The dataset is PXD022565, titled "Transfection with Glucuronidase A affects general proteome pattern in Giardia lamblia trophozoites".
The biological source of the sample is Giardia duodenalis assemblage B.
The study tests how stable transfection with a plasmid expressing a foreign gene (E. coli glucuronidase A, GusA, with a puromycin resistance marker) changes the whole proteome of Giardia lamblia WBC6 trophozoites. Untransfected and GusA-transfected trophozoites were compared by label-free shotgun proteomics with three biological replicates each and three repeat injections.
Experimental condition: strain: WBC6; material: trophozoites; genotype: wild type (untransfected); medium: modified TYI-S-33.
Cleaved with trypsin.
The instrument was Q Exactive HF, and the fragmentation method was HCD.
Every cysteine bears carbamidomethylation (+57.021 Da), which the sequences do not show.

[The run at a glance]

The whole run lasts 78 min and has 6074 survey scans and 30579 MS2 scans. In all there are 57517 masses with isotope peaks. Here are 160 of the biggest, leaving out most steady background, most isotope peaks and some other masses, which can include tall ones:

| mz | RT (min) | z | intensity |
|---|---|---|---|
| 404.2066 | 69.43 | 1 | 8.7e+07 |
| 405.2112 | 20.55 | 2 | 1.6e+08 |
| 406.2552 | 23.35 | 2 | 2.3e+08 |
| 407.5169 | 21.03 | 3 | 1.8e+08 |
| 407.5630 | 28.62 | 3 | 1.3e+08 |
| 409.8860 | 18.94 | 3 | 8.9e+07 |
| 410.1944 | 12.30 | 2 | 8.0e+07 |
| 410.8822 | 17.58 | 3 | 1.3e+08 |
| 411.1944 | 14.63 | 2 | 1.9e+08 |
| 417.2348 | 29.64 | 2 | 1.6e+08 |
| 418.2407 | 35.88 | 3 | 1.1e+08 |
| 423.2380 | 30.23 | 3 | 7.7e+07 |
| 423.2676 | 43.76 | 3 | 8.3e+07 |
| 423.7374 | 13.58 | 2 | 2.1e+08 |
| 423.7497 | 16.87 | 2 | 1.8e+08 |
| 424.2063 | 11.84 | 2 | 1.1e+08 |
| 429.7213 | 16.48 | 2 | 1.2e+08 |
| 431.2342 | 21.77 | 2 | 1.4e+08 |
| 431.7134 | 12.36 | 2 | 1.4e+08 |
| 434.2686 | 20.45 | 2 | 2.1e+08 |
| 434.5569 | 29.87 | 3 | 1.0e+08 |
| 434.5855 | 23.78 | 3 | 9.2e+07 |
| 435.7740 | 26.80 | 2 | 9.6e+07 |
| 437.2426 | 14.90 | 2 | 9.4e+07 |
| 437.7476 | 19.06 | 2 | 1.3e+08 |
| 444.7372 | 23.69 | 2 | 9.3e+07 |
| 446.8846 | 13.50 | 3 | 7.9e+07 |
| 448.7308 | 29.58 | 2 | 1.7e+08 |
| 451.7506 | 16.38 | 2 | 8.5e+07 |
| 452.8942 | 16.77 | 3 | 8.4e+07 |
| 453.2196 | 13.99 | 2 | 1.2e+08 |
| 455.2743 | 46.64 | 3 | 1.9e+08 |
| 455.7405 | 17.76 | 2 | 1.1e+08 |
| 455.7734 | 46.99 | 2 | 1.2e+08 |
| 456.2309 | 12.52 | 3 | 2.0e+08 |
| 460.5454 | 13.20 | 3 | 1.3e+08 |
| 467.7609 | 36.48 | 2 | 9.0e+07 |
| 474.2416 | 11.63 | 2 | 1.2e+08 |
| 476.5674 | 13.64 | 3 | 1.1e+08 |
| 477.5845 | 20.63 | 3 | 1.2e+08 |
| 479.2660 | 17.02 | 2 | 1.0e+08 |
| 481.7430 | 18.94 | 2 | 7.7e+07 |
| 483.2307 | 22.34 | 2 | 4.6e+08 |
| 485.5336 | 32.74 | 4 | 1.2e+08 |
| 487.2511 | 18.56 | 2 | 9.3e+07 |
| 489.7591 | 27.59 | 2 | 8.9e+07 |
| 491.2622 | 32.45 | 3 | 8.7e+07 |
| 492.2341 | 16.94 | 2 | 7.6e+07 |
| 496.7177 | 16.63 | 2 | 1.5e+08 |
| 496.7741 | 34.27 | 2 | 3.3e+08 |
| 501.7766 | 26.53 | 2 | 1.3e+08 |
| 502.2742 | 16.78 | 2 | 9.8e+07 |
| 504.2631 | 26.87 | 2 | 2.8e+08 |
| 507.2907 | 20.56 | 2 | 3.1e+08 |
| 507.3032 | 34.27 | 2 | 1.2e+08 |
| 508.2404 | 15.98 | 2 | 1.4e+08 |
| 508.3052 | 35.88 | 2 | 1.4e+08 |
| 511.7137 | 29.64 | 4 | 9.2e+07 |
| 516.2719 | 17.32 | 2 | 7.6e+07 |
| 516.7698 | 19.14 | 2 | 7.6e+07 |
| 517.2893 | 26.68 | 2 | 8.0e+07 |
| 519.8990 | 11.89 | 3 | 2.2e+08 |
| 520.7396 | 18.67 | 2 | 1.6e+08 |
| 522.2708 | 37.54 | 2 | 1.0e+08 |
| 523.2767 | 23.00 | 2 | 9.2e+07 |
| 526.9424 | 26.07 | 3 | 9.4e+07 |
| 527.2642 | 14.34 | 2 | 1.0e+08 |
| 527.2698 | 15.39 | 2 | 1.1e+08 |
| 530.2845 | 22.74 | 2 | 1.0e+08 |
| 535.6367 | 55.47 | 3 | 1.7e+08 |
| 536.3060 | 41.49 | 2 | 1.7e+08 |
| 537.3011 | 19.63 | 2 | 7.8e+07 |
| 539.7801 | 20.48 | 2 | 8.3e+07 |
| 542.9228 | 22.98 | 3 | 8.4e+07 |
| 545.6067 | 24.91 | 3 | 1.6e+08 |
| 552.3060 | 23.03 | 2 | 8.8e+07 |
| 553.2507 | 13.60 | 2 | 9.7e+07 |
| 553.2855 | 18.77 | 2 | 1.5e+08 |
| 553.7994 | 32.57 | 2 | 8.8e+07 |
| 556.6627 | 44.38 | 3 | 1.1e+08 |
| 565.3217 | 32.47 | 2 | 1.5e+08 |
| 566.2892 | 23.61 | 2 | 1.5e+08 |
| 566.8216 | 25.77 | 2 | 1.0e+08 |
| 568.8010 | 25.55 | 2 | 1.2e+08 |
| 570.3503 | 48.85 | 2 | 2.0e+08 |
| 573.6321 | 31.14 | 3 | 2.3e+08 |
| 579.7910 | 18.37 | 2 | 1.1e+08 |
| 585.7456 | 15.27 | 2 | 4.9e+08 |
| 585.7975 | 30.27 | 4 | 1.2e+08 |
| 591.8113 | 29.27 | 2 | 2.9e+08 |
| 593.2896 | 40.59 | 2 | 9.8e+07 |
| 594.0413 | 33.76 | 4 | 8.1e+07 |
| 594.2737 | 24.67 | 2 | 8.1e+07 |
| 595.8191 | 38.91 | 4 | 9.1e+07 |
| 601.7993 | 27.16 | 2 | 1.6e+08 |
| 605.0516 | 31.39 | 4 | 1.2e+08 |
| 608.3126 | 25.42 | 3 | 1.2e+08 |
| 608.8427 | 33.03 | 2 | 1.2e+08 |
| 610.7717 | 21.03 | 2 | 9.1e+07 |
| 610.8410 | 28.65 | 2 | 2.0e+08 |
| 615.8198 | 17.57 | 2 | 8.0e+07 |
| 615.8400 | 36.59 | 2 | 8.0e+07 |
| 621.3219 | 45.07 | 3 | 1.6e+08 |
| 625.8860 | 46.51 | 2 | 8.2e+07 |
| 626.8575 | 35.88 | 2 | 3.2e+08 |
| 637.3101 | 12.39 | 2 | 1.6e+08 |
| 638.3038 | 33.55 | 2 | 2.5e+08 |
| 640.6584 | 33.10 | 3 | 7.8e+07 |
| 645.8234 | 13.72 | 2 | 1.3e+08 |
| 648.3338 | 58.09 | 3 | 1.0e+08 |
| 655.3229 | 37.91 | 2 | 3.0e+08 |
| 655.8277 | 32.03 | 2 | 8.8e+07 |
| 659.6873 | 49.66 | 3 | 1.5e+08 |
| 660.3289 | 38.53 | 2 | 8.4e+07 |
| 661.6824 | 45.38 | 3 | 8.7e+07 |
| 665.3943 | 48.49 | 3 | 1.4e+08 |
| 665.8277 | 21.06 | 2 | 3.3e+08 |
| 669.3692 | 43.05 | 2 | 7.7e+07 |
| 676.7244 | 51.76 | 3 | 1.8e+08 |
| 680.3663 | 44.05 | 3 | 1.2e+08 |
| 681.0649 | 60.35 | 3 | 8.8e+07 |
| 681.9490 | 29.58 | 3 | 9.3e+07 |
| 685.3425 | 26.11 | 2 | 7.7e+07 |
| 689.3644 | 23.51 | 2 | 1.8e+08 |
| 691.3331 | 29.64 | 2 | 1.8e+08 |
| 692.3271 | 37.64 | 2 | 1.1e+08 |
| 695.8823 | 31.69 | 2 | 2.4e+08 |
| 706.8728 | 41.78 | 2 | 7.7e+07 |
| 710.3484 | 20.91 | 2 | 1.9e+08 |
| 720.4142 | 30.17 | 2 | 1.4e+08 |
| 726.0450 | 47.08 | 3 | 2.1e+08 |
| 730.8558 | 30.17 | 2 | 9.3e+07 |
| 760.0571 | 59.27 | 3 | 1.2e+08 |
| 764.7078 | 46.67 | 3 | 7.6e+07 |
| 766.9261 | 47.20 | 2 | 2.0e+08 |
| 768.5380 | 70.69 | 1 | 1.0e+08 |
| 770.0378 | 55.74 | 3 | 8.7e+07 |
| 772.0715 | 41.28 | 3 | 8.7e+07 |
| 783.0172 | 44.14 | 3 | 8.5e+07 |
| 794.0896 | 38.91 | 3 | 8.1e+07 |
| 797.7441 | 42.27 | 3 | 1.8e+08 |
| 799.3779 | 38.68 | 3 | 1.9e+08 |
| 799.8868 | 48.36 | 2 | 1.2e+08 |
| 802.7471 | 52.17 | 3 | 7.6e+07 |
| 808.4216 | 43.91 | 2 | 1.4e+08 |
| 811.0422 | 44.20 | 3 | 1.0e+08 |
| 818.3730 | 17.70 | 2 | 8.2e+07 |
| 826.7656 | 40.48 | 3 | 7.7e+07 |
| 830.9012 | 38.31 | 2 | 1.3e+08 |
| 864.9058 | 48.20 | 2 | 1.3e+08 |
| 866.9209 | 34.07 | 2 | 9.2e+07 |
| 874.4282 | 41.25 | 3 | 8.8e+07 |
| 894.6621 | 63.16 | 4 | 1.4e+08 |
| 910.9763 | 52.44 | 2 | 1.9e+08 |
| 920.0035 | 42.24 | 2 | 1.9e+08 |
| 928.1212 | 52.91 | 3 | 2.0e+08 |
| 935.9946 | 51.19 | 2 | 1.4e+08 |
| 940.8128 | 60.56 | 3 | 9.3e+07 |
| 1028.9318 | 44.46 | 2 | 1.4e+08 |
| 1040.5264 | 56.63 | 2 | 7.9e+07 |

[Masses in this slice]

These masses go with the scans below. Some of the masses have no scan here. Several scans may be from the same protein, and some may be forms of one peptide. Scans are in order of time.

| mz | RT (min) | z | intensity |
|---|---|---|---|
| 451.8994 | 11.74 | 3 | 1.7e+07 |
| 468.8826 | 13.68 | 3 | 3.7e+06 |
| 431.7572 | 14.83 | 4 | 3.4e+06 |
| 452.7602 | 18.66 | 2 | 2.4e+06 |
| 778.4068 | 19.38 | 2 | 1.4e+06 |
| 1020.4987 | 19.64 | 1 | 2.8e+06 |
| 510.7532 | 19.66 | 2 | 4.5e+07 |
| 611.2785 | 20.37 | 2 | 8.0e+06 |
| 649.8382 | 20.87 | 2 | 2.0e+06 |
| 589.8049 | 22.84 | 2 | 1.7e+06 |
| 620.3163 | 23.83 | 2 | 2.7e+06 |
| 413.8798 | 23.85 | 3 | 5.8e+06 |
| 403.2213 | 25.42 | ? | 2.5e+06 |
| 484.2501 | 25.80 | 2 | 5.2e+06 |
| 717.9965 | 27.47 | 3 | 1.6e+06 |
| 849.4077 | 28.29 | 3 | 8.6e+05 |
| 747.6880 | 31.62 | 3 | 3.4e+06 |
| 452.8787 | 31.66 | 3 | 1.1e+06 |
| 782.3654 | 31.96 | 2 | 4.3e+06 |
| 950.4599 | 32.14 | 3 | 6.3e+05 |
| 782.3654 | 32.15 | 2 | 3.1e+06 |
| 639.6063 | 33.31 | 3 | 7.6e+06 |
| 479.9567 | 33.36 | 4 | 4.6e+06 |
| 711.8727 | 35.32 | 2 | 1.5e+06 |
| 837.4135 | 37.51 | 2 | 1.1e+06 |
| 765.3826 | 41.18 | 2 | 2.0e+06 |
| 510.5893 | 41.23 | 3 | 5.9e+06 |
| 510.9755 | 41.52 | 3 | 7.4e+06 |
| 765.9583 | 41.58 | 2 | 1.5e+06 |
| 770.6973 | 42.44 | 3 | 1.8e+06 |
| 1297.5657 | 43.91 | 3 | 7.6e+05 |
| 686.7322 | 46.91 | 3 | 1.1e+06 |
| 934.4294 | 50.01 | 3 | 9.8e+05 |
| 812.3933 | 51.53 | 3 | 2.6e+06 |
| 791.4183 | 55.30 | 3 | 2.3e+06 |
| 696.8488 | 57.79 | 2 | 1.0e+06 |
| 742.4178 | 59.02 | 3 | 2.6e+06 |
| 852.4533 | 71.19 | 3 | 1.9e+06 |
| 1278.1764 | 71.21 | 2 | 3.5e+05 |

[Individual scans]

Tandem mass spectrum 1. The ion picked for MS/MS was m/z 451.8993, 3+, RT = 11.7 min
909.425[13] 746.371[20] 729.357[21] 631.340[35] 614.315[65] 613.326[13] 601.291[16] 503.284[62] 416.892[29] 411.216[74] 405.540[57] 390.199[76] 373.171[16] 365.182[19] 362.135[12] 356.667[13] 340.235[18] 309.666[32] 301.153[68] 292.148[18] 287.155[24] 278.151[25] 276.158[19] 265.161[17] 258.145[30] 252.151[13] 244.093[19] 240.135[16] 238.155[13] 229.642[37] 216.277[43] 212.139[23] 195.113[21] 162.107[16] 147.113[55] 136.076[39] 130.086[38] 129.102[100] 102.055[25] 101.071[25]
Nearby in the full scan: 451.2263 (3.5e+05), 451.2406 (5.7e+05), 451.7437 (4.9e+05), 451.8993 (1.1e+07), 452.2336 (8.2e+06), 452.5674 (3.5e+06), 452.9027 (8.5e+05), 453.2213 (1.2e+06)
Peaks accounted for: none made
Interpretation: no reliable match

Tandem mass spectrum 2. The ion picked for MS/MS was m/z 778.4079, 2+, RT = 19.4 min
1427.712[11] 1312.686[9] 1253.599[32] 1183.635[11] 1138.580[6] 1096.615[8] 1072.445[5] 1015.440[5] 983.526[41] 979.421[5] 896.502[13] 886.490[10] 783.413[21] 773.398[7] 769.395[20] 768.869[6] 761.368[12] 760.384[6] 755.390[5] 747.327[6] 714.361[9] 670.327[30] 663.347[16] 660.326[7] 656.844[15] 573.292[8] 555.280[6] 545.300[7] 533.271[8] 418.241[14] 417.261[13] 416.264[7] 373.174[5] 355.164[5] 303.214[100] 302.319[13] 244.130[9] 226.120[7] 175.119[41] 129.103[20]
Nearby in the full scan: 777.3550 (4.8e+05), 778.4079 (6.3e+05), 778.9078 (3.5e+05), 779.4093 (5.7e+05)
Peaks accounted for: y1 175.119 | y2 303.214 | y3 418.241 | y4 533.271 | y5 670.327 | y6 783.413 | y7 896.502 | y8 983.526 | y9 1096.615 | y10 1183.635 | y11 1312.686 | y11(2+) 656.844 | y12 1427.712 | y12(2+) 714.361 | b2 244.130 | b3 373.174 | b5 573.292 | b6 660.326 | b7 773.398 | b8 886.490 | b10 1138.580 | b11 1253.599 | b2-H2O 226.120 | b3-H2O 355.164 | b5-H2O 555.280 | b7-H2O 755.390 | parent-H2O(2+) 769.395
Interpretation: KDESISLLHDDKR
Probability correct: 99%

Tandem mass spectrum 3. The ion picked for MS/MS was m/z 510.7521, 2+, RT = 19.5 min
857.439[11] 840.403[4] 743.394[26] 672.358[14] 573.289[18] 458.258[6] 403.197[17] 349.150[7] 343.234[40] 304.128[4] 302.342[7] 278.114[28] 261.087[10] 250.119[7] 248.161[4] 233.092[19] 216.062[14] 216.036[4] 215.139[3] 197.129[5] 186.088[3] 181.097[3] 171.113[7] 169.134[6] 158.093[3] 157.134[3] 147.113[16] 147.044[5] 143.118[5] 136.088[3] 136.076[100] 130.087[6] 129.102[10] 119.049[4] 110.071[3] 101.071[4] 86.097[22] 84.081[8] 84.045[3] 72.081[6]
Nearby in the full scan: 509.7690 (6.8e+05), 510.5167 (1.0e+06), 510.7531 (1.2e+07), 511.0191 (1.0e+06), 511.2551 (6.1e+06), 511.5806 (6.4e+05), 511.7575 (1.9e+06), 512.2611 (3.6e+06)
Peaks accounted for: y1 147.113 | y3 343.234 | y4 458.258 | y5 573.289 | y6 672.358 | y7 743.394 | y8 857.439 | b2 278.114 | b3 349.150 | y1-H2O 129.102 | y1-NH3 130.087 | y8-NH3 840.403 | b2-NH3 261.087 | a2 250.119 | AV-CO internal 143.118 | NA-CO internal 158.093 | PV-CO internal 169.134 | AV internal 171.113 | NA internal 186.088 | PV internal 197.129 | imm(V) 72.081 | imm(K-NH3) 84.081 | imm(Y) 136.076
Interpretation: YNAVDDPVK
Probability correct: 99%

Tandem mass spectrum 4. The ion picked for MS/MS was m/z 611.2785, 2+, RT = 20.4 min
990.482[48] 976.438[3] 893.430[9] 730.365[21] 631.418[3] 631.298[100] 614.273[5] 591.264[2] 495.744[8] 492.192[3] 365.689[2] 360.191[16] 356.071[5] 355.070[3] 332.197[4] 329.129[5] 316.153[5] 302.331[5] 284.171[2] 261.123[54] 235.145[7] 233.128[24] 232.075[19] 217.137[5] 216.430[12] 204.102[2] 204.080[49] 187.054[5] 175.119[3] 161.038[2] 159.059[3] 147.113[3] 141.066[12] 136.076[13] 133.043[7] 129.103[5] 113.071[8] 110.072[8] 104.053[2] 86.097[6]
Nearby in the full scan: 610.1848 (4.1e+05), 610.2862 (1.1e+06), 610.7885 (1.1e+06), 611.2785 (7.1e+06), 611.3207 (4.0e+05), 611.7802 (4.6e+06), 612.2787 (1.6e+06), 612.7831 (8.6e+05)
Peaks accounted for: y1 175.119 | y5 631.298 | y5(2+) 316.153 | y6 730.365 | y6(2+) 365.689 | y7 893.430 | y8 990.482 | y8(2+) 495.744 | b2 232.075 | b3 329.129 | b4 492.192 | b5 591.264 | y5-NH3 614.273 | a1 133.043 | a2 204.080 | PY-CO internal 233.128 | PY internal 261.123 | PYV internal 360.191 | imm(Y) 136.076
Interpretation: CAPYVPAQCR
Probability correct: 99%

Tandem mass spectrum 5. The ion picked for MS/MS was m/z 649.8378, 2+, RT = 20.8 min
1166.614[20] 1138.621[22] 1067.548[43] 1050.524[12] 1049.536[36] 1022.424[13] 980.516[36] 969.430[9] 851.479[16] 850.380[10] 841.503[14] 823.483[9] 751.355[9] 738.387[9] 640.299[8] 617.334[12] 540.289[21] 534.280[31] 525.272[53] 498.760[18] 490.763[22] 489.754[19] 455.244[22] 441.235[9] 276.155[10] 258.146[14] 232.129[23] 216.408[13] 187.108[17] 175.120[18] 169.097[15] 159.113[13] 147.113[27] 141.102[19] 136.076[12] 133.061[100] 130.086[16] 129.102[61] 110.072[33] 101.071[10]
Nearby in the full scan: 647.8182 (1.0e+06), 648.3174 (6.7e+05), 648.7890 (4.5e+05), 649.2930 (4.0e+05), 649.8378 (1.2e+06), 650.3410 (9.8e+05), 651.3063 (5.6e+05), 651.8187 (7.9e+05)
Peaks accounted for: y1 133.061 | y2 232.129 | b2 169.097 | b5 540.289 | b7 738.387 | b8 851.479 | b9 980.516 | b9(2+) 490.763 | b10 1067.548 | b10(2+) 534.280 | b11 1166.614 | b10-H2O 1049.536 | b10-NH3 1050.524 | b10-H2O(2+) 525.272 | a2 141.102 | a8 823.483 | a11 1138.621 | SV-CO internal 159.113 | SV internal 187.108 | PTIE internal 441.235
Interpretation: APNTRPTIESVN
Probability correct: 99%

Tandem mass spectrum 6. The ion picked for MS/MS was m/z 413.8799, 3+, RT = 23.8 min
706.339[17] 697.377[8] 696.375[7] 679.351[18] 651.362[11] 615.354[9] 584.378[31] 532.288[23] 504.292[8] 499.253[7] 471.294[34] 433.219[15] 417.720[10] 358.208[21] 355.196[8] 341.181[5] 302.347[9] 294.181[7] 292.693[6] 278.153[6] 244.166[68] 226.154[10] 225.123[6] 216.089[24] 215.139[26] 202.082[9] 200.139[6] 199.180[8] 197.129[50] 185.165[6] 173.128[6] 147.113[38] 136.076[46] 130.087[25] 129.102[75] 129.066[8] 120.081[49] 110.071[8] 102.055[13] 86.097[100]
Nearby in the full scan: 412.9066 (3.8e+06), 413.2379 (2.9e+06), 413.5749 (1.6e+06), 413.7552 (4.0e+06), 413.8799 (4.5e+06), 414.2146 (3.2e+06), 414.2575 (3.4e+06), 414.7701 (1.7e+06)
Peaks accounted for: y1 147.113 | y2 244.166 | y6 706.339 | y7(2+) 417.720 | y8(2+) 499.253 | y1-H2O 129.102 | y1-NH3 130.087 | y2-H2O 226.154 | y3-H2O 355.196 | b2-H2O 225.123 | a1 102.055 | a2 215.139 | imm(L/I) 86.097 | imm(F) 120.081 | imm(Y) 136.076
Interpretation: ELYKGEFEPK
Probability correct: 99%

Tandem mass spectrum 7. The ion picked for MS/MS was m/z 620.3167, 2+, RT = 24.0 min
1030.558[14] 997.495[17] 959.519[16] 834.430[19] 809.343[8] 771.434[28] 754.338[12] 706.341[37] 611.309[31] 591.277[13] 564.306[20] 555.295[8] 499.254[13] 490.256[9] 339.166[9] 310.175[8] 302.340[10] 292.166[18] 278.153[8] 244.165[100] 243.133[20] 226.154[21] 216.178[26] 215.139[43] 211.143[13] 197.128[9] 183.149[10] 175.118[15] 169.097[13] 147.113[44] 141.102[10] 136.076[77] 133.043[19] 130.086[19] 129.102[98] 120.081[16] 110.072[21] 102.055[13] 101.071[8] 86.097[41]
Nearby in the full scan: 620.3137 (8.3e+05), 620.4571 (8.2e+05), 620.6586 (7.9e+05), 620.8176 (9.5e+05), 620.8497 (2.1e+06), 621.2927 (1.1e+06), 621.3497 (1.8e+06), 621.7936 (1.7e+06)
The same neutral mass as scan 6, in a different charge state and at about the same time. The peaks in common include that scan's y1, y2, y6 and y8(2+).
Peaks accounted for: y1 147.113 | y2 244.165 | y6 706.341 | y7 834.430 | y8 997.495 | y8(2+) 499.254 | b2 243.133 | y1-H2O 129.102 | y1-NH3 130.086 | y2-H2O 226.154 | a1 102.055 | a2 215.139 | parent-H2O(2+) 611.309 | YK internal 292.166 | imm(L/I) 86.097 | imm(F) 120.081 | imm(Y) 136.076
Interpretation: ELYKGEFEPK
Probability correct: 99%

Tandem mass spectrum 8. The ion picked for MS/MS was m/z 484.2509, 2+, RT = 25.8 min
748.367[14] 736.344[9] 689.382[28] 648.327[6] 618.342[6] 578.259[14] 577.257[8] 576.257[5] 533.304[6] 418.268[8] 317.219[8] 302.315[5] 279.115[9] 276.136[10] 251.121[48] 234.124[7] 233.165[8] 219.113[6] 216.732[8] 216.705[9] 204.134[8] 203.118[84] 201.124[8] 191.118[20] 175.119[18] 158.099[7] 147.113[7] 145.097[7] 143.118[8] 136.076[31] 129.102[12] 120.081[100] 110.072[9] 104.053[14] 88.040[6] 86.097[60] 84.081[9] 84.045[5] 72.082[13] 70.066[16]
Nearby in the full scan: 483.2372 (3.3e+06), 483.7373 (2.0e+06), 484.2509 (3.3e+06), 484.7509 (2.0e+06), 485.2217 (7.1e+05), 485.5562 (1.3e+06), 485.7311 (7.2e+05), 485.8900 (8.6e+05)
Peaks accounted for: y1 147.113 | y2 204.134 | y3 317.219 | y4 418.268 | y6 618.342 | y7 689.382 | b2 279.115 | y1-H2O 129.102 | y4-NH3(2+) 201.124 | a2 251.121 | imm(E-H2O) 84.045 | imm(K-NH3) 84.081 | imm(L/I) 86.097 | imm(M) 104.053 | imm(F) 120.081
Interpretation: FMAAETLGK
Probability correct: 99%

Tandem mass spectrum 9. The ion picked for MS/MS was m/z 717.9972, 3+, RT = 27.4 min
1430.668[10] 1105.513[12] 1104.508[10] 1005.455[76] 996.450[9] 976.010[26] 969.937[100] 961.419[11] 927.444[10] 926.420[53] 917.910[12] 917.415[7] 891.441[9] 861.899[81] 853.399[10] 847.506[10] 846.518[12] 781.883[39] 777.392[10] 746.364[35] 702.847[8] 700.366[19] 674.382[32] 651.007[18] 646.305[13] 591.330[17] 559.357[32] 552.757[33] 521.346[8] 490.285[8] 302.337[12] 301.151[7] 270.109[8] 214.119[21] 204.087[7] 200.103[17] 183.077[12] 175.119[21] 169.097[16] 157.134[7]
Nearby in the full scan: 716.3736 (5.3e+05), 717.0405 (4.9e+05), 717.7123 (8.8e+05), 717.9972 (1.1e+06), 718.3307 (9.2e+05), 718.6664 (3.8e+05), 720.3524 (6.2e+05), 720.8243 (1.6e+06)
Peaks accounted for: y1 175.119 | y4 490.285 | y5 591.330 | y7 777.392 | y8 891.441 | y11(2+) 646.305 | y12(2+) 702.847 | y13(2+) 746.364 | y14(2+) 781.883 | y15(2+) 861.899 | y16(2+) 926.420 | y17(2+) 969.937 | y18(2+) 1005.455 | b3 214.119 | b4 301.151 | y16-H2O(2+) 917.415 | y16-NH3(2+) 917.910 | y17-NH3(2+) 961.419 | y18-H2O(2+) 996.450
Interpretation: AAASECASLRDENGETALMR
Probability correct: 99%

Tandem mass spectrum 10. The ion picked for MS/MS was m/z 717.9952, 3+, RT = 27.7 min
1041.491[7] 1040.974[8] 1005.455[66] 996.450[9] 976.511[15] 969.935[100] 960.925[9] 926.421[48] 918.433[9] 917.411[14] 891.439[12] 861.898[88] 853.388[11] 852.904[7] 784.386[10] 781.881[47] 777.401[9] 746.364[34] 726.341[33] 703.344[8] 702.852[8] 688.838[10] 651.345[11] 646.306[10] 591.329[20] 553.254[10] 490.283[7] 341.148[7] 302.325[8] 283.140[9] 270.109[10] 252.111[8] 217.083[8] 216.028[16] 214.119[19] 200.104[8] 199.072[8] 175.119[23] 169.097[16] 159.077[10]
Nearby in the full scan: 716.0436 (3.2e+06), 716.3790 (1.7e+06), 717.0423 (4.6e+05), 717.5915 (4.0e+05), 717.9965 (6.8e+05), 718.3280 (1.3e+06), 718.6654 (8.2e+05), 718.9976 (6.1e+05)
Same precursor as scan 9 and at about the same time. Recurring here: scan 9's y11(2+), y12(2+), y13(2+), y14(2+), y15(2+), y16(2+), y17(2+) and y18(2+).
Peaks accounted for: y1 175.119 | y4 490.283 | y5 591.329 | y8 891.439 | y11(2+) 646.306 | y12(2+) 702.852 | y13(2+) 746.364 | y14(2+) 781.881 | y15(2+) 861.898 | y16(2+) 926.421 | y17(2+) 969.935 | y18(2+) 1005.455 | y19(2+) 1040.974 | b3 214.119 | y6-NH3 703.344 | y15-NH3(2+) 853.388 | y16-H2O(2+) 917.411 | y17-H2O(2+) 960.925 | y18-H2O(2+) 996.450 | b4-H2O 283.140 | AS internal 159.077 | SE-H2O internal 199.072 | SE internal 217.083
Interpretation: AAASECASLRDENGETALMR
Probability correct: 99%

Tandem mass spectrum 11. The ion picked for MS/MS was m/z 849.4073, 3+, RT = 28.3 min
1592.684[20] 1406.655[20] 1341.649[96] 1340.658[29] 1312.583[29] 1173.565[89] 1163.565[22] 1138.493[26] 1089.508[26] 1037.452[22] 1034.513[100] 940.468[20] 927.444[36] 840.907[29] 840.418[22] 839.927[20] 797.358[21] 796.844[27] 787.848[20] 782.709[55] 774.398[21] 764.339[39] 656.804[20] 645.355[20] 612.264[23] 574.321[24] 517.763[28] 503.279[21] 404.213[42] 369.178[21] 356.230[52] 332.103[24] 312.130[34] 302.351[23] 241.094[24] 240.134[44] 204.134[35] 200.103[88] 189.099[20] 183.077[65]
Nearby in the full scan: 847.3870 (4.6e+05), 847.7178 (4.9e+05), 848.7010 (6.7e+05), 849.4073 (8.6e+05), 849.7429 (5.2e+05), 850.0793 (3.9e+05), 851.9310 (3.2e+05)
Peaks accounted for: y2 204.134 | y4 404.213 | y5 503.279 | y6 574.321 | y7 645.355 | y8 774.398 | y10 1034.513 | y10(2+) 517.763 | y11 1163.565 | y13 1406.655 | y20(2+) 1089.508 | y22(2+) 1173.565 | y22(3+) 782.709 | b2 200.103 | b2-NH3 183.077 | PAA internal 240.134 | PAAE internal 369.178 | PAAEQD internal 612.264
Interpretation: AQPAAEQDTKVNEEPYEAAVAEGK via the M+1 peak
Probability correct: 90%

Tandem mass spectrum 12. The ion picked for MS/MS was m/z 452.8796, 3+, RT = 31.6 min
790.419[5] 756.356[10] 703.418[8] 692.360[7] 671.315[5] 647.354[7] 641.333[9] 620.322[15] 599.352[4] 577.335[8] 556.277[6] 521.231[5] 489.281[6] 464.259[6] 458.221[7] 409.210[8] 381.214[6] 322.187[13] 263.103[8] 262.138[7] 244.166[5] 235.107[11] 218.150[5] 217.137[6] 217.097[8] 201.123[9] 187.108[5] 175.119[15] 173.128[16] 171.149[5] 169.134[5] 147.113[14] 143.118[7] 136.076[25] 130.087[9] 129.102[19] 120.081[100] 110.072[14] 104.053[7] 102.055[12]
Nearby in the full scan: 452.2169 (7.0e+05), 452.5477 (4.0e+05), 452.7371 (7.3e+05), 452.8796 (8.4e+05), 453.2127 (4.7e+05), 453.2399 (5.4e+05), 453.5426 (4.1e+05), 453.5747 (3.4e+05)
Peaks accounted for: y1 147.113 | y2 262.138 | y3 409.210 | y4 556.277 | y1-H2O 129.102 | y1-NH3 130.087 | imm(E) 102.055 | imm(H) 110.072 | imm(F) 120.081
Interpretation: NFTHATEFFDK
Probability correct: 90%

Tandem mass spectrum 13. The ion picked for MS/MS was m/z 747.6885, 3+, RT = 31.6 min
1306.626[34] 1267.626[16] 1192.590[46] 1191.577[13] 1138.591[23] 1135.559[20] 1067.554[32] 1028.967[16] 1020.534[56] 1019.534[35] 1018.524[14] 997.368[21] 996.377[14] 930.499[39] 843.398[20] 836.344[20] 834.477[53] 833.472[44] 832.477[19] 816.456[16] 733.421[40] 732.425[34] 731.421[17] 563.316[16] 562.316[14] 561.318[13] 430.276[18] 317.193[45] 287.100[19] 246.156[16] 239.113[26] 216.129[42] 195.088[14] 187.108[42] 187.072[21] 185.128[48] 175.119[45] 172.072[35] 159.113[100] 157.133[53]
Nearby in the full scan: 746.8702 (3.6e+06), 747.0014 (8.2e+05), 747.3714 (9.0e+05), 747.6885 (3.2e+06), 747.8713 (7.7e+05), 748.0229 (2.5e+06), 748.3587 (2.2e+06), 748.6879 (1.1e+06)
Peaks accounted for: y1 175.119 | y7 816.456 | y8 930.499 | y9 1067.554 | y10 1138.591 | y11 1267.626 | y19(2+) 1028.967 | b2 185.128 | b9 843.398 | a2 157.133
Interpretation: LAGENAESAMEAHNTNEIALR
Probability correct: 90%

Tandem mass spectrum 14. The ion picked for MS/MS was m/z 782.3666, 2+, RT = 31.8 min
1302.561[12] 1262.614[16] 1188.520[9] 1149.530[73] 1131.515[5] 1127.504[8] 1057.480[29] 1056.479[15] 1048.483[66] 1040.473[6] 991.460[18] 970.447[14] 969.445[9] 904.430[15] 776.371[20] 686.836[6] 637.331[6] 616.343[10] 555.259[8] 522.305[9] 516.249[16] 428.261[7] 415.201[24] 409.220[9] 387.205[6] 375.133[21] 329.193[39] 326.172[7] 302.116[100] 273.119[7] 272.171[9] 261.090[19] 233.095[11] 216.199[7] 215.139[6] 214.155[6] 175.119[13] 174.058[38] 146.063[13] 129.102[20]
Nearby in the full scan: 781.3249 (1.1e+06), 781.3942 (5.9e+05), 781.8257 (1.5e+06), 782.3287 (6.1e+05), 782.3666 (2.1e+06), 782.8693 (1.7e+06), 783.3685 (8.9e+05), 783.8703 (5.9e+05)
Peaks accounted for: y1 175.119 | y2 272.171 | y3 329.193 | y4 428.261 | y6 616.343 | y7 776.371 | y8 904.430 | y9 991.460 | y10 1048.483 | y11 1149.530 | y12 1262.614 | b1 174.058 | b2 302.116 | b3 415.201 | b4 516.249 | y11-H2O 1131.515 | y13-H2O(2+) 686.836 | b5-H2O 555.259 | a1 146.063 | a3 387.205 | IT internal 215.139 | GSQ internal 273.119
Interpretation: [Acetyl]-MQITGSQCSTVGPR
Probability correct: 99%
Likely interfering peptide: MENMSSNMDIAYR [z=2] - b2 261.090 | b3 375.133 | y3 409.220 | y4 522.305 | y5 637.331 | y8 969.445 | y9 1056.479

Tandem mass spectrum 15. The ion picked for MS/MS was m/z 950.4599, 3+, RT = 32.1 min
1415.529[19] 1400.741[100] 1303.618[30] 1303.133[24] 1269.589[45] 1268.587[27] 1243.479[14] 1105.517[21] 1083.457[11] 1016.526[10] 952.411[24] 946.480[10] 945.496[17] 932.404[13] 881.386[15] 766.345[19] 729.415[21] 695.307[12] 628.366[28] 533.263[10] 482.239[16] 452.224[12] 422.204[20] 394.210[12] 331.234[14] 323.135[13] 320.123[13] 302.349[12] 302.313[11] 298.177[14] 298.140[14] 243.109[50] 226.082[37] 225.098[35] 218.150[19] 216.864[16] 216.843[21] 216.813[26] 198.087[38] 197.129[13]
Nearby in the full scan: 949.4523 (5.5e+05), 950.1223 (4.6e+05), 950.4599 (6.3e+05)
Peaks accounted for: none made
Interpretation: no confident match
Several fragments fit a peptide of similar m/z: YSSFGDCMADAQDYNR [z=2] - y3 452.224 | y5 695.307 | y6 766.345 | y8 952.411 | y9 1083.457 | y10 1243.479 | y12 1415.529

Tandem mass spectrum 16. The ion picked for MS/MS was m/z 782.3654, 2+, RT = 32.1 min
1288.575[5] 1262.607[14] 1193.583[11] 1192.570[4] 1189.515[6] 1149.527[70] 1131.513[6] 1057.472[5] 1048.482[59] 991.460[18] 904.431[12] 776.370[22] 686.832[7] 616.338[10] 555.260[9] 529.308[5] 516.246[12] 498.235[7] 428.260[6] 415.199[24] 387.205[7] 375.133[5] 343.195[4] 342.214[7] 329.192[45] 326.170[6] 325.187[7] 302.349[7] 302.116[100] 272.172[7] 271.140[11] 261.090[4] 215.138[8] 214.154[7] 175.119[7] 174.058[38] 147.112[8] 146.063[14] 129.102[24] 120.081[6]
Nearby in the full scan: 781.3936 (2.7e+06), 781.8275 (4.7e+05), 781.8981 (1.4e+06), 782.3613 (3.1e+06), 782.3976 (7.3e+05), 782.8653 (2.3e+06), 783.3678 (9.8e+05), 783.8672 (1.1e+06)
The same precursor as scan 14 and at about the same time. The peaks in common include scan 14's y4, y6, y7, y8, y9, y10, y11 and y12.
Peaks accounted for: y1 175.119 | y2 272.172 | y3 329.192 | y4 428.260 | y5 529.308 | y6 616.338 | y7 776.370 | y8 904.431 | y9 991.460 | y10 1048.482 | y11 1149.527 | y12 1262.607 | b1 174.058 | b2 302.116 | b3 415.199 | b4 516.246 | y11-H2O 1131.513 | y13-H2O(2+) 686.832 | b4-H2O 498.235 | b5-H2O 555.260 | a1 146.063 | a3 387.205 | IT internal 215.138 | QIT-H2O internal 325.187 | QIT internal 343.195
Interpretation: [Acetyl]-MQITGSQCSTVGPR
Probability correct: 99%

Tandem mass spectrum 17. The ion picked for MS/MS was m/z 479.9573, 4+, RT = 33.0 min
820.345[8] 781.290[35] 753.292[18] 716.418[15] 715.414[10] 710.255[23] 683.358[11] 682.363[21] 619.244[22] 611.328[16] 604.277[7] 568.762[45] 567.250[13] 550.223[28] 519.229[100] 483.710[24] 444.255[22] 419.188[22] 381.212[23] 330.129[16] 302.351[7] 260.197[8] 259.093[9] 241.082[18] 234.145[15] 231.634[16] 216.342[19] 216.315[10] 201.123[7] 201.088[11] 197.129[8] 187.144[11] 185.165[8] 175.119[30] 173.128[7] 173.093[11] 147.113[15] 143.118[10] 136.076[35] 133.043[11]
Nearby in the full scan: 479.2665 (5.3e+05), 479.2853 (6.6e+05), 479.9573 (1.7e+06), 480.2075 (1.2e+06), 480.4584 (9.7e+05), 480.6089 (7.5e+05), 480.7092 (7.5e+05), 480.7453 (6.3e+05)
Peaks accounted for: y1 175.119 | y3(2+) 231.634 | y6(2+) 419.188 | y7(2+) 483.710 | y8(2+) 519.229 | y9(2+) 568.762 | y10(2+) 604.277 | b4 550.223 | b5 710.255 | b6 781.290 | y6-NH3 820.345 | a6 753.292 | AE-CO internal 173.093 | AE internal 201.088 | imm(C(cam)) 133.043 | imm(Y) 136.076
Interpretation: DRYDCAVAEMEDMRR
Probability correct: 99%

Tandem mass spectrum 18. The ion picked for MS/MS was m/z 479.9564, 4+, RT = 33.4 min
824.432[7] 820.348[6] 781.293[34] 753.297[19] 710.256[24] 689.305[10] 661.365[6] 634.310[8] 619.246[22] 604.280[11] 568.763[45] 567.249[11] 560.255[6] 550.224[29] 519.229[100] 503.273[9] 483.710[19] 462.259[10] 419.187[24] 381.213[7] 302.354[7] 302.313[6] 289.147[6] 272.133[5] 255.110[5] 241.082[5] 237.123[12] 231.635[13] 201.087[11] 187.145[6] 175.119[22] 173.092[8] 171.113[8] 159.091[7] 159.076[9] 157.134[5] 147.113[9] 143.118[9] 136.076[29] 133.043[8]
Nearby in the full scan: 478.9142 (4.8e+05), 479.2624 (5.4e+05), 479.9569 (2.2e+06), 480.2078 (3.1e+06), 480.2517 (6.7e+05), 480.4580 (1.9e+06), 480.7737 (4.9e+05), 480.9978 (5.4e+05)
The same precursor as scan 17 and at about the same time. Shared peaks include that scan's b6, y1, y3(2+), y6(2+), y7(2+), y8(2+), y9(2+) and y10(2+).
Peaks accounted for: y1 175.119 | y3 462.259 | y3(2+) 231.635 | y4(2+) 289.147 | y6(2+) 419.187 | y7(2+) 483.710 | y8(2+) 519.229 | y9(2+) 568.763 | y10(2+) 604.280 | b2 272.133 | b4 550.224 | b5 710.256 | b6 781.293 | y4-NH3 560.255 | y5-NH3 689.305 | y6-NH3 820.348 | b2-NH3 255.110 | a6 753.297 | AV-CO internal 143.118 | AV internal 171.113 | AE-CO internal 173.092 | AE internal 201.087 | imm(C(cam)) 133.043 | imm(Y) 136.076
Interpretation: DRYDCAVAEMEDMRR
Probability correct: 99%

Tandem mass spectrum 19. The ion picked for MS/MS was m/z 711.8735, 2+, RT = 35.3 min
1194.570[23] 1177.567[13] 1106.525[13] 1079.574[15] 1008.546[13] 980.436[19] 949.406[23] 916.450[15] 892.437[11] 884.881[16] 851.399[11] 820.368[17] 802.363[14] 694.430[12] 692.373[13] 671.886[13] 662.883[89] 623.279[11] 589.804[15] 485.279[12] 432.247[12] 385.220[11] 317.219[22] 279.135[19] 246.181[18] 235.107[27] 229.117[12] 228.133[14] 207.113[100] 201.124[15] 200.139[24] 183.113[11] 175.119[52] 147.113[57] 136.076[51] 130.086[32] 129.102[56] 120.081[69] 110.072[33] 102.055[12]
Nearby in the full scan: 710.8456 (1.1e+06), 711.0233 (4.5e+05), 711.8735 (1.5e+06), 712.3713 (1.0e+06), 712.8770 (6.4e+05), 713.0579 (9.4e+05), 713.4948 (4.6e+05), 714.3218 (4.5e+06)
Peaks accounted for: y1 147.113 | y2 246.181 | y3 317.219 | y4 432.247 | y10(2+) 589.804 | b9 1106.525 | b10 1177.567 | y1-H2O 129.102 | y1-NH3 130.086
Interpretation: MLSRM[Oxidation]DIKDAVK
Probability correct: 60%
Other candidates: M[Oxidation]LSRMDIKDAVK (prob. 20%)
Same sequence; the site is what is uncertain.

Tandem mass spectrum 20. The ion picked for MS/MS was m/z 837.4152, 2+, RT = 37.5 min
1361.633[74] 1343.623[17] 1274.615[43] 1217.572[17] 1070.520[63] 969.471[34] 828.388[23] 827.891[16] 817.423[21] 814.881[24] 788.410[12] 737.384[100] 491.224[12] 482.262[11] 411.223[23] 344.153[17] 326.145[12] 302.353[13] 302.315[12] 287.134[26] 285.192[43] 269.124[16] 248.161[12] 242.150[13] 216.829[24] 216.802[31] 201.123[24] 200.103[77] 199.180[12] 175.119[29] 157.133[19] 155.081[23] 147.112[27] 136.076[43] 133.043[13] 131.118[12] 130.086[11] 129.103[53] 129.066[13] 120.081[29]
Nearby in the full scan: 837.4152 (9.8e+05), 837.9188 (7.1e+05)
Peaks accounted for: y1 147.112 | y2 248.161 | y3 411.223 | y4 482.262 | y7 737.384 | y9 969.471 | y10 1070.520 | y12 1274.615 | y13 1361.633 | b2 129.066 | b3 200.103 | y1-H2O 129.103 | y1-NH3 130.086 | y13-H2O 1343.623 | IS internal 201.123 | GAI internal 242.150 | imm(F) 120.081 | imm(Y) 136.076
Interpretation: AGAISGFTMTPSAAYTK
Probability correct: 99%

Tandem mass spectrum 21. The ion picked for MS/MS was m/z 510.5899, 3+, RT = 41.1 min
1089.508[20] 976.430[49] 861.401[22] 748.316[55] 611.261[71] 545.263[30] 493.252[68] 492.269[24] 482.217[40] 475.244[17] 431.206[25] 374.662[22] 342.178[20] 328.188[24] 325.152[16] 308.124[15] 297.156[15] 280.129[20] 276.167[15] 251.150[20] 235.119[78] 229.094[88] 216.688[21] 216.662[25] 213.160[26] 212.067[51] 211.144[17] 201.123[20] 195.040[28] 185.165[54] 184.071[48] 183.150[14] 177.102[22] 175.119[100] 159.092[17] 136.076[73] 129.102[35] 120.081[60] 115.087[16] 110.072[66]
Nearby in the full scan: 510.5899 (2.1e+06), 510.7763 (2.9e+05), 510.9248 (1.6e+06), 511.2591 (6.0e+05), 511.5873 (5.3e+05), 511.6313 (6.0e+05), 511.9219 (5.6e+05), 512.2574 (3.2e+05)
Peaks accounted for: y1 175.119 | y3 482.217 | y4 611.261 | y5 748.316 | y5(2+) 374.662 | y6 861.401 | y6(2+) 431.206 | y7 976.430 | y8 1089.508 | y8(2+) 545.263 | b2 229.094 | b3 342.178 | b2-NH3 212.067 | b3-NH3 325.152 | IV-CO internal 185.165 | IV internal 213.160 | LH internal 251.150 | VLD internal 328.188 | imm(H) 110.072 | imm(F) 120.081
Interpretation: NNIVLDLHEFCR
Probability correct: 99%

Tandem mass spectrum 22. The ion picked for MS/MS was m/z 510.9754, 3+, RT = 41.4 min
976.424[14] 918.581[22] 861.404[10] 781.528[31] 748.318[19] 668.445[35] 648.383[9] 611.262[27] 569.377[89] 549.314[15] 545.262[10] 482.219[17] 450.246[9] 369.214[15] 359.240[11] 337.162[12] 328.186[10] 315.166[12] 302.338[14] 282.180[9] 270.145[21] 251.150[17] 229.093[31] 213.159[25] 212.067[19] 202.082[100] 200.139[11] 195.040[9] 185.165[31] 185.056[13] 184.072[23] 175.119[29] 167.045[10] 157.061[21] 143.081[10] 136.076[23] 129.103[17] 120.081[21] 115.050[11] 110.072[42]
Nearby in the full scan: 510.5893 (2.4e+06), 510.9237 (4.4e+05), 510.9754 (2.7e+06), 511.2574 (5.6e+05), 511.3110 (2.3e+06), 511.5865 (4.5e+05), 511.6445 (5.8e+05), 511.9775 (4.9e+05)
Peaks accounted for: y1 175.119 | y3 359.240 | y5 569.377 | y6 668.445 | y7 781.528 | y8 918.581 | b2 202.082 | b3 315.166 | b2-H2O 184.072 | b2-NH3 185.056 | IV-CO internal 185.165 | IV internal 213.159 | HL internal 251.150 | PIA internal 282.180 | AQH internal 337.162 | AQHL internal 450.246 | imm(H) 110.072
Interpretation: SNIVAQHLVPIALR
Probability correct: 99%
Likely interfering peptide: NNIVLDLHEFCR [z=3] - b2 229.093 | y3 482.219 | y4 611.262 | y5 748.318 | y6 861.404 | y7 976.424

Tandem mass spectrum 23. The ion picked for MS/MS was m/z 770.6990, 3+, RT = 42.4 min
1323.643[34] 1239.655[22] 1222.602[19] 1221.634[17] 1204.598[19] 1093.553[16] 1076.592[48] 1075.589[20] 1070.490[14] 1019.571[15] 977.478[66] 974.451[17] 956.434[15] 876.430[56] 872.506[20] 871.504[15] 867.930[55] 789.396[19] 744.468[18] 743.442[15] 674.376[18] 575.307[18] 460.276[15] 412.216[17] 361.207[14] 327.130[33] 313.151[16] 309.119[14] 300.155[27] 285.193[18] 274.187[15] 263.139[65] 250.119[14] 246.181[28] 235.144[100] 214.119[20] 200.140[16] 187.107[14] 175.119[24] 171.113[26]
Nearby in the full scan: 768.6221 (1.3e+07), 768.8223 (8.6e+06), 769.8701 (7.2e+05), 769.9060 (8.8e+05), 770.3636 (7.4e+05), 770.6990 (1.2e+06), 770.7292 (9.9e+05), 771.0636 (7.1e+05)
Peaks accounted for: y2 246.181 | y3 361.207 | y4 460.276 | y5 575.307 | y6 674.376 | y7 789.396 | y8 876.430 | y9 977.478 | y11 1204.598 | b8 974.451 | b3-H2O 327.130 | b8-H2O 956.434
Interpretation: ESQMKPCLMNLTSDVDVDVK via the M+1 peak
Probability correct: 99%

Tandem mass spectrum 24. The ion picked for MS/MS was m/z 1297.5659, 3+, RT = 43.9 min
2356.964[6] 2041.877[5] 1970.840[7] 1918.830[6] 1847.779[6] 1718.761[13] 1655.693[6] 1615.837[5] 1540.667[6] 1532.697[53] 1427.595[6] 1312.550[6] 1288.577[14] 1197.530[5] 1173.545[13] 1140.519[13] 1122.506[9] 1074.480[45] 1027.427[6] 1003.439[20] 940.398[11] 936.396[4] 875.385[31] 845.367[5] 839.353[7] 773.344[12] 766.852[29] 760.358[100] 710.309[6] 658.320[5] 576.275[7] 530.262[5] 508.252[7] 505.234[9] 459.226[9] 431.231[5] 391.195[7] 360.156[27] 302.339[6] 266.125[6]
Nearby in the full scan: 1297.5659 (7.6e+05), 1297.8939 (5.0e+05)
Peaks accounted for: y3 391.195 | y4 505.234 | y5 576.275 | y7 760.358 | y8 875.385 | y9 1003.439 | y10 1074.480 | y11 1173.545 | y12 1288.577 | y14 1532.697 | y14(2+) 766.852 | y16 1718.761 | y17 1847.779 | y18 1918.830 | b3 266.125 | b5 508.252 | b7 710.309 | b8 839.353 | b9 940.398 | b10 1027.427 | b11 1140.519 | b12 1197.530 | b13 1312.550 | b14 1427.595 | b15 1540.667 | b16 1655.693 | b18(2+) 936.396 | b19 1970.840 | b20 2041.877 | b23 2356.964 | b11-H2O 1122.506 | PFD internal 360.156 | PFDV internal 459.226 | PFDVA internal 530.262 | PFDVAQ internal 658.320
Interpretation: GHALESDETSLGDDLDTDVAEGEPFDVAQDPSANSER via the M+2 peak
Probability correct: 99%

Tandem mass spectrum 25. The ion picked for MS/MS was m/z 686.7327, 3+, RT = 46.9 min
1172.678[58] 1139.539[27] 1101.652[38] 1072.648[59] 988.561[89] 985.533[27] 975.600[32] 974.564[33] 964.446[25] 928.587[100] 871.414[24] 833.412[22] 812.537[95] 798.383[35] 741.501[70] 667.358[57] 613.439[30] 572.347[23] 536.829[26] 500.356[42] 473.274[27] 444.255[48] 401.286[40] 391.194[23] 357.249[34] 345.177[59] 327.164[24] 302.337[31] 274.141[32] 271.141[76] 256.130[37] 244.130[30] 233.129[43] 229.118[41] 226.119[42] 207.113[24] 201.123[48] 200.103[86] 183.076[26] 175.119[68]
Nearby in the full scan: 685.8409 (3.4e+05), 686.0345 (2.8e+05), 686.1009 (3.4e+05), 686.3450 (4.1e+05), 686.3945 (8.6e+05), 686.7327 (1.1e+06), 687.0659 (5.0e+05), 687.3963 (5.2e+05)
Peaks accounted for: y1 175.119 | y3 401.286 | y4 500.356 | y5 613.439 | y6 741.501 | y7 812.537 | y8 975.600 | y9 1072.648 | y9(2+) 536.829 | b9 985.533
Interpretation: VDKLSQVTNPYAQLVLIR via the M+1 peak
Probability correct: 90%

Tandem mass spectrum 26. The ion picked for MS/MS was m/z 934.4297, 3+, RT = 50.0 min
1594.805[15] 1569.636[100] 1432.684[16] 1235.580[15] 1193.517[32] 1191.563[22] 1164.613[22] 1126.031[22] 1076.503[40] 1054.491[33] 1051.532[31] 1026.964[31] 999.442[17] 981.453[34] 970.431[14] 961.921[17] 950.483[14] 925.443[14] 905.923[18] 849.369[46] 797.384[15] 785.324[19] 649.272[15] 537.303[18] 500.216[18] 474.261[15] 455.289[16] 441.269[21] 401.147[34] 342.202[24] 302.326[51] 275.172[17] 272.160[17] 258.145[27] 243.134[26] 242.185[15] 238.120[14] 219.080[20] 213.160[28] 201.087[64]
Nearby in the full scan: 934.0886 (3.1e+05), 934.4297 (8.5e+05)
Peaks accounted for: none made
Interpretation: no peptide assigned

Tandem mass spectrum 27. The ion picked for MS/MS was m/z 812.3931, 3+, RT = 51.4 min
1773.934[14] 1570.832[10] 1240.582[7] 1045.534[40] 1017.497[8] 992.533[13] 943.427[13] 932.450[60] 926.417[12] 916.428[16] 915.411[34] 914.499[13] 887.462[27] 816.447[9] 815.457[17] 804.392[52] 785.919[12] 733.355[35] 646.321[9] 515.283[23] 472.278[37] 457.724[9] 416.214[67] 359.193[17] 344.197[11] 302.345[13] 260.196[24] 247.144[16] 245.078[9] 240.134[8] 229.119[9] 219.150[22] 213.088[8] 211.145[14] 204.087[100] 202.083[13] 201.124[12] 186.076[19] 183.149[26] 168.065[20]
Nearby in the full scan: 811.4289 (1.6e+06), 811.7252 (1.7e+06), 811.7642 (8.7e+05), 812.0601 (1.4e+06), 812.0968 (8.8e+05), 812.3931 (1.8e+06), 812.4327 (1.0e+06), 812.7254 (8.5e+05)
Peaks accounted for: y3 359.193 | y4 416.214 | y5 515.283 | y6 646.321 | y7 733.355 | y8 804.392 | y9 932.450 | y10 1045.534 | b8 943.427 | y9-H2O(2+) 457.724 | b2-NH3 240.134 | b8-NH3 926.417 | LS internal 201.124 | SN internal 202.083 | PD internal 213.088 | LD internal 229.119 | DE internal 245.078
Interpretation: QKEAELDELSNMIQASMVGPDK via the M+2 peak
Probability correct: 85%

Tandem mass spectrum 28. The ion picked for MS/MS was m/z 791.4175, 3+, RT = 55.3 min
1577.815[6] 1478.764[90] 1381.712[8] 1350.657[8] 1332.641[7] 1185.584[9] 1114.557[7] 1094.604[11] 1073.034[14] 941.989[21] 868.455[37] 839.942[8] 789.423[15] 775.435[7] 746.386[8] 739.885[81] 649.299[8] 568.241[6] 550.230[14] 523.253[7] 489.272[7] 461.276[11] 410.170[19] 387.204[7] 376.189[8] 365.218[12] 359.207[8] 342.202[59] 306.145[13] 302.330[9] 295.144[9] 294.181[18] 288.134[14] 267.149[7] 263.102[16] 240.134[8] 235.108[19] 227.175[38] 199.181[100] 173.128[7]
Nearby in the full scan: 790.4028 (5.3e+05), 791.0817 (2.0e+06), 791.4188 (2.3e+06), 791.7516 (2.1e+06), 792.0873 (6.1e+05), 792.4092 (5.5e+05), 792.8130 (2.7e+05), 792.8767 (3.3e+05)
Peaks accounted for: none made
Interpretation: unknown

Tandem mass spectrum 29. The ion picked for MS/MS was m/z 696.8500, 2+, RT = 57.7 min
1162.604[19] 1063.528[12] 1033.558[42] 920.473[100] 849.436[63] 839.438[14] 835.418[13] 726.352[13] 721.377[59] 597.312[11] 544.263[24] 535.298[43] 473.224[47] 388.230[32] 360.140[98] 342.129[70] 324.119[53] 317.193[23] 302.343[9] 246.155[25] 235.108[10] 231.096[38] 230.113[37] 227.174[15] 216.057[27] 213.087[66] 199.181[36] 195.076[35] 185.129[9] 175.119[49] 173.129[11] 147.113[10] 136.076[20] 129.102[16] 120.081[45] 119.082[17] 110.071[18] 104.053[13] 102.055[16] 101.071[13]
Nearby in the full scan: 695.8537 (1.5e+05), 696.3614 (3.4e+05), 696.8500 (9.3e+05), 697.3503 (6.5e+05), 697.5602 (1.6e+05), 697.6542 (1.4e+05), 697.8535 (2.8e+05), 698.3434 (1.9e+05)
Peaks accounted for: y1 175.119 | y2 246.155 | y3 317.193 | y4 388.230 | y5 535.298 | y6 721.377 | y7 849.436 | y8 920.473 | y9 1033.558 | y10 1162.604 | b2 231.096 | b3 360.140 | b4 473.224 | b5 544.263 | b2-H2O 213.087 | b3-H2O 342.129 | a1 102.055 | LA internal 185.129 | imm(Q) 101.071 | imm(F) 120.081
Interpretation: [Acetyl]-STELAQWFAAAR
Probability correct: 99%

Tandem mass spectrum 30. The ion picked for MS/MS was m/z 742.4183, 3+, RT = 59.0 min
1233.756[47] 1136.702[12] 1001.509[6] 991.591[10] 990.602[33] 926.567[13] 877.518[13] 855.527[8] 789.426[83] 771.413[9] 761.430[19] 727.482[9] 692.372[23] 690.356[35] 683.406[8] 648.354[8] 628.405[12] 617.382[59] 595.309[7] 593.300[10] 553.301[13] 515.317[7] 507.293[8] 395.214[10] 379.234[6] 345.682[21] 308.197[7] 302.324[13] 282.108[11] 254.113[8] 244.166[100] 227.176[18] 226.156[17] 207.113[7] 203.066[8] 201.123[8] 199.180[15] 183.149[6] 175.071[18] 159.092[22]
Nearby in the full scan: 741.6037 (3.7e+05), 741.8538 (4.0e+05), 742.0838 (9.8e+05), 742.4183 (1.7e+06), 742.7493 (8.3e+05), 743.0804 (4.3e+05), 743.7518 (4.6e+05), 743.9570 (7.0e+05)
Peaks accounted for: y2 244.166 | y5 515.317 | y6 628.405 | y8 855.527 | y9 926.567 | y11 1136.702 | y12 1233.756 | y12(2+) 617.382 | b2 203.066 | b12(2+) 593.300 | y2-H2O 226.156 | b3-H2O 282.108 | a2 175.071 | SI internal 201.123 | PPI internal 308.197 | PPIA internal 379.234 | PPIAQ internal 507.293 | PPTGSI internal 553.301
Interpretation: DSPPTGSIHVPPIAQVLSAIPK via the M+1 peak
Probability correct: 90%

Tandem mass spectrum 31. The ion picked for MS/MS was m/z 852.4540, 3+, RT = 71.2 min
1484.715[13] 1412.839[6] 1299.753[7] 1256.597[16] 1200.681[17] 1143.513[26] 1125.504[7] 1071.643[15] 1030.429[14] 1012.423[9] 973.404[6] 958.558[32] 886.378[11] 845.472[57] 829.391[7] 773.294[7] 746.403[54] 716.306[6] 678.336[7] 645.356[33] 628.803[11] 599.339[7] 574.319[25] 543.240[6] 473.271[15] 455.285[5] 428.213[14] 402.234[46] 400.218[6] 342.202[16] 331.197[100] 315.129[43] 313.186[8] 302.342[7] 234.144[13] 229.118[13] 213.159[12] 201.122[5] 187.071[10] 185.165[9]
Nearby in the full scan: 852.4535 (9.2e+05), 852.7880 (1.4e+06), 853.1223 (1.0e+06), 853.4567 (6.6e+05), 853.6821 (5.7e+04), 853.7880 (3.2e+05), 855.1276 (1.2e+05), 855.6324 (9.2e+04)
Peaks accounted for: y2 234.144 | y3 331.197 | y4 402.234 | y5 473.271 | y6 574.319 | y7 645.356 | y8 746.403 | y9 845.472 | y10 958.558 | y11 1071.643 | y12 1200.681 | y13 1299.753 | y14 1412.839 | b2 187.071 | b3 315.129 | b4 428.213 | b5 543.240 | b7 773.294 | b8 886.378 | b9 973.404 | b10 1030.429 | b11 1143.513 | b12 1256.597 | b14 1484.715 | y3-H2O 313.186 | b10-H2O 1012.423 | b11-H2O 1125.504 | a4 400.218 | LV-CO internal 185.165 | LS internal 201.122 | LV internal 213.159 | ID internal 229.118 | LVE internal 342.202 | ILVE internal 455.285
Interpretation: ADQIDDDLSGILVEILVTATAAPSK
Probability correct: 99%

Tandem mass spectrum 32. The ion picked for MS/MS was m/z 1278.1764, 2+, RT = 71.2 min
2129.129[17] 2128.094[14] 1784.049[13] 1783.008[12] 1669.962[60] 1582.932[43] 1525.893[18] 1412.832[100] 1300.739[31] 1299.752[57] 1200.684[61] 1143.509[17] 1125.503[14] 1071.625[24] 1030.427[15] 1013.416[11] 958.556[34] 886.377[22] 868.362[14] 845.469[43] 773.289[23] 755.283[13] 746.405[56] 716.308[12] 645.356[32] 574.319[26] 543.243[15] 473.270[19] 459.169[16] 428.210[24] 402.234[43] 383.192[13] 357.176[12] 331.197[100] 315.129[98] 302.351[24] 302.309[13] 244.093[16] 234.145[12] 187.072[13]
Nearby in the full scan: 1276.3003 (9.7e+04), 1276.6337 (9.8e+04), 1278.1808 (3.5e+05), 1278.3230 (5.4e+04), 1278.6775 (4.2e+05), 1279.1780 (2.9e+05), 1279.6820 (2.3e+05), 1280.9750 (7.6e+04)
Same neutral mass as scan 31, at another charge and at about the same time. Recurring here: scan 31's y7, y8, y9, y10, y11, y12, y13 and y14.
Peaks accounted for: y2 234.145 | y3 331.197 | y4 402.234 | y5 473.270 | y6 574.319 | y7 645.356 | y8 746.405 | y9 845.469 | y10 958.556 | y11 1071.625 | y12 1200.684 | y13 1299.752 | y14 1412.832 | y15 1525.893 | y16 1582.932 | y17 1669.962 | b2 187.072 | b3 315.129 | b4 428.210 | b5 543.243 | b7 773.289 | b8 886.377 | b10 1030.427 | b11 1143.509 | b7-H2O 755.283 | b8-H2O 868.362 | b10-NH3 1013.416 | b11-H2O 1125.503 | DQ internal 244.093 | DQI internal 357.176 | IDDD internal 459.169
Interpretation: ADQIDDDLSGILVEILVTATAAPSK
Probability correct: 99%

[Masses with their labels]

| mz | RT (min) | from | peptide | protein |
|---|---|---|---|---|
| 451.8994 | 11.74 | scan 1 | unlabelled | - |
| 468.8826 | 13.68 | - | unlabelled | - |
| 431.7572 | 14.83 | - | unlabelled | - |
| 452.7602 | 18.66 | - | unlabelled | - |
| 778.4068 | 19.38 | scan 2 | KDESISLLHDDKR | - |
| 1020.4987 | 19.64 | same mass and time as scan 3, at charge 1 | YNAVDDPVK | - |
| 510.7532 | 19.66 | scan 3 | YNAVDDPVK | - |
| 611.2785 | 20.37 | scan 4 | CAPYVPAQCR | Heat repeat family protein / Ser/Thr phosphatase 2A/ 65kDa reg sub A (A0A132NNK2) |
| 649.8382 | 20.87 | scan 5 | APNTRPTIESVN | - |
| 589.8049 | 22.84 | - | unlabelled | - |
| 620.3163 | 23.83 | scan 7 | ELYKGEFEPK | - |
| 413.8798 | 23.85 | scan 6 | ELYKGEFEPK | - |
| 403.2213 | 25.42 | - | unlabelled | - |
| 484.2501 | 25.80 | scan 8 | FMAAETLGK | Heat repeat family protein / Ser/Thr phosphatase 2A/ 65kDa reg sub A (A0A132NNK2) |
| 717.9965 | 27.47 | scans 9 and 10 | AAASECASLRDENGETALMR | - |
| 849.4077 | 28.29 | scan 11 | AQPAAEQDTKVNEEPYEAAVAEGK via the M+1 peak | - |
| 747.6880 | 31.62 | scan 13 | LAGENAESAMEAHNTNEIALR | - |
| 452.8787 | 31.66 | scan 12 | NFTHATEFFDK | - |
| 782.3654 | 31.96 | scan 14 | [Acetyl]-MQITGSQCSTVGPR | - |
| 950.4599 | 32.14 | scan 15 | unlabelled | - |
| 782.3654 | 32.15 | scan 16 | [Acetyl]-MQITGSQCSTVGPR | - |
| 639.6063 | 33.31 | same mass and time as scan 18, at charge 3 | DRYDCAVAEMEDMRR | - |
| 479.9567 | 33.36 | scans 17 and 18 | DRYDCAVAEMEDMRR | - |
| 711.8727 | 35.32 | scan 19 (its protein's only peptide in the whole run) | MLSRM[Oxidation]DIKDAVK (uncertain) | Uncharacterized protein (A0A132P011), if the peptide is right (rests on one peptide) |
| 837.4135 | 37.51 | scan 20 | AGAISGFTMTPSAAYTK | - |
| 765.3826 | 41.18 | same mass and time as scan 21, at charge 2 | NNIVLDLHEFCR | - |
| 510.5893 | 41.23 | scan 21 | NNIVLDLHEFCR | - |
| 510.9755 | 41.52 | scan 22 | SNIVAQHLVPIALR | Heat repeat family protein / Ser/Thr phosphatase 2A/ 65kDa reg sub A (A0A132NNK2) |
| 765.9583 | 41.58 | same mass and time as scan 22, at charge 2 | SNIVAQHLVPIALR | Heat repeat family protein / Ser/Thr phosphatase 2A/ 65kDa reg sub A (A0A132NNK2) |
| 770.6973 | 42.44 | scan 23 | ESQMKPCLMNLTSDVDVDVK via the M+1 peak | Heat repeat family protein / Ser/Thr phosphatase 2A/ 65kDa reg sub A (A0A132NNK2) |
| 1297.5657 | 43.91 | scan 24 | GHALESDETSLGDDLDTDVAEGEPFDVAQDPSANSER via the M+2 peak | - |
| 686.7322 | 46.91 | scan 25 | VDKLSQVTNPYAQLVLIR via the M+1 peak | - |
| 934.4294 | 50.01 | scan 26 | unlabelled | - |
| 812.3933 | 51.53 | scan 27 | QKEAELDELSNMIQASMVGPDK via the M+2 peak | - |
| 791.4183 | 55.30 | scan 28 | unlabelled | - |
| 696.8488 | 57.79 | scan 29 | [Acetyl]-STELAQWFAAAR | - |
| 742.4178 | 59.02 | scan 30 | DSPPTGSIHVPPIAQVLSAIPK via the M+1 peak | - |
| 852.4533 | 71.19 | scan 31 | ADQIDDDLSGILVEILVTATAAPSK | - |
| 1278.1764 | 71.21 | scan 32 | ADQIDDDLSGILVEILVTATAAPSK | - |

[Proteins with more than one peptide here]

- Scans 4, 8, 22 and 23: 4 peptides of Heat repeat family protein / Ser/Thr phosphatase 2A/ 65kDa reg sub A (QR46_4355, A0A132NNK2). These scans cover residues 583-596 and 607-645 of its 656 residues.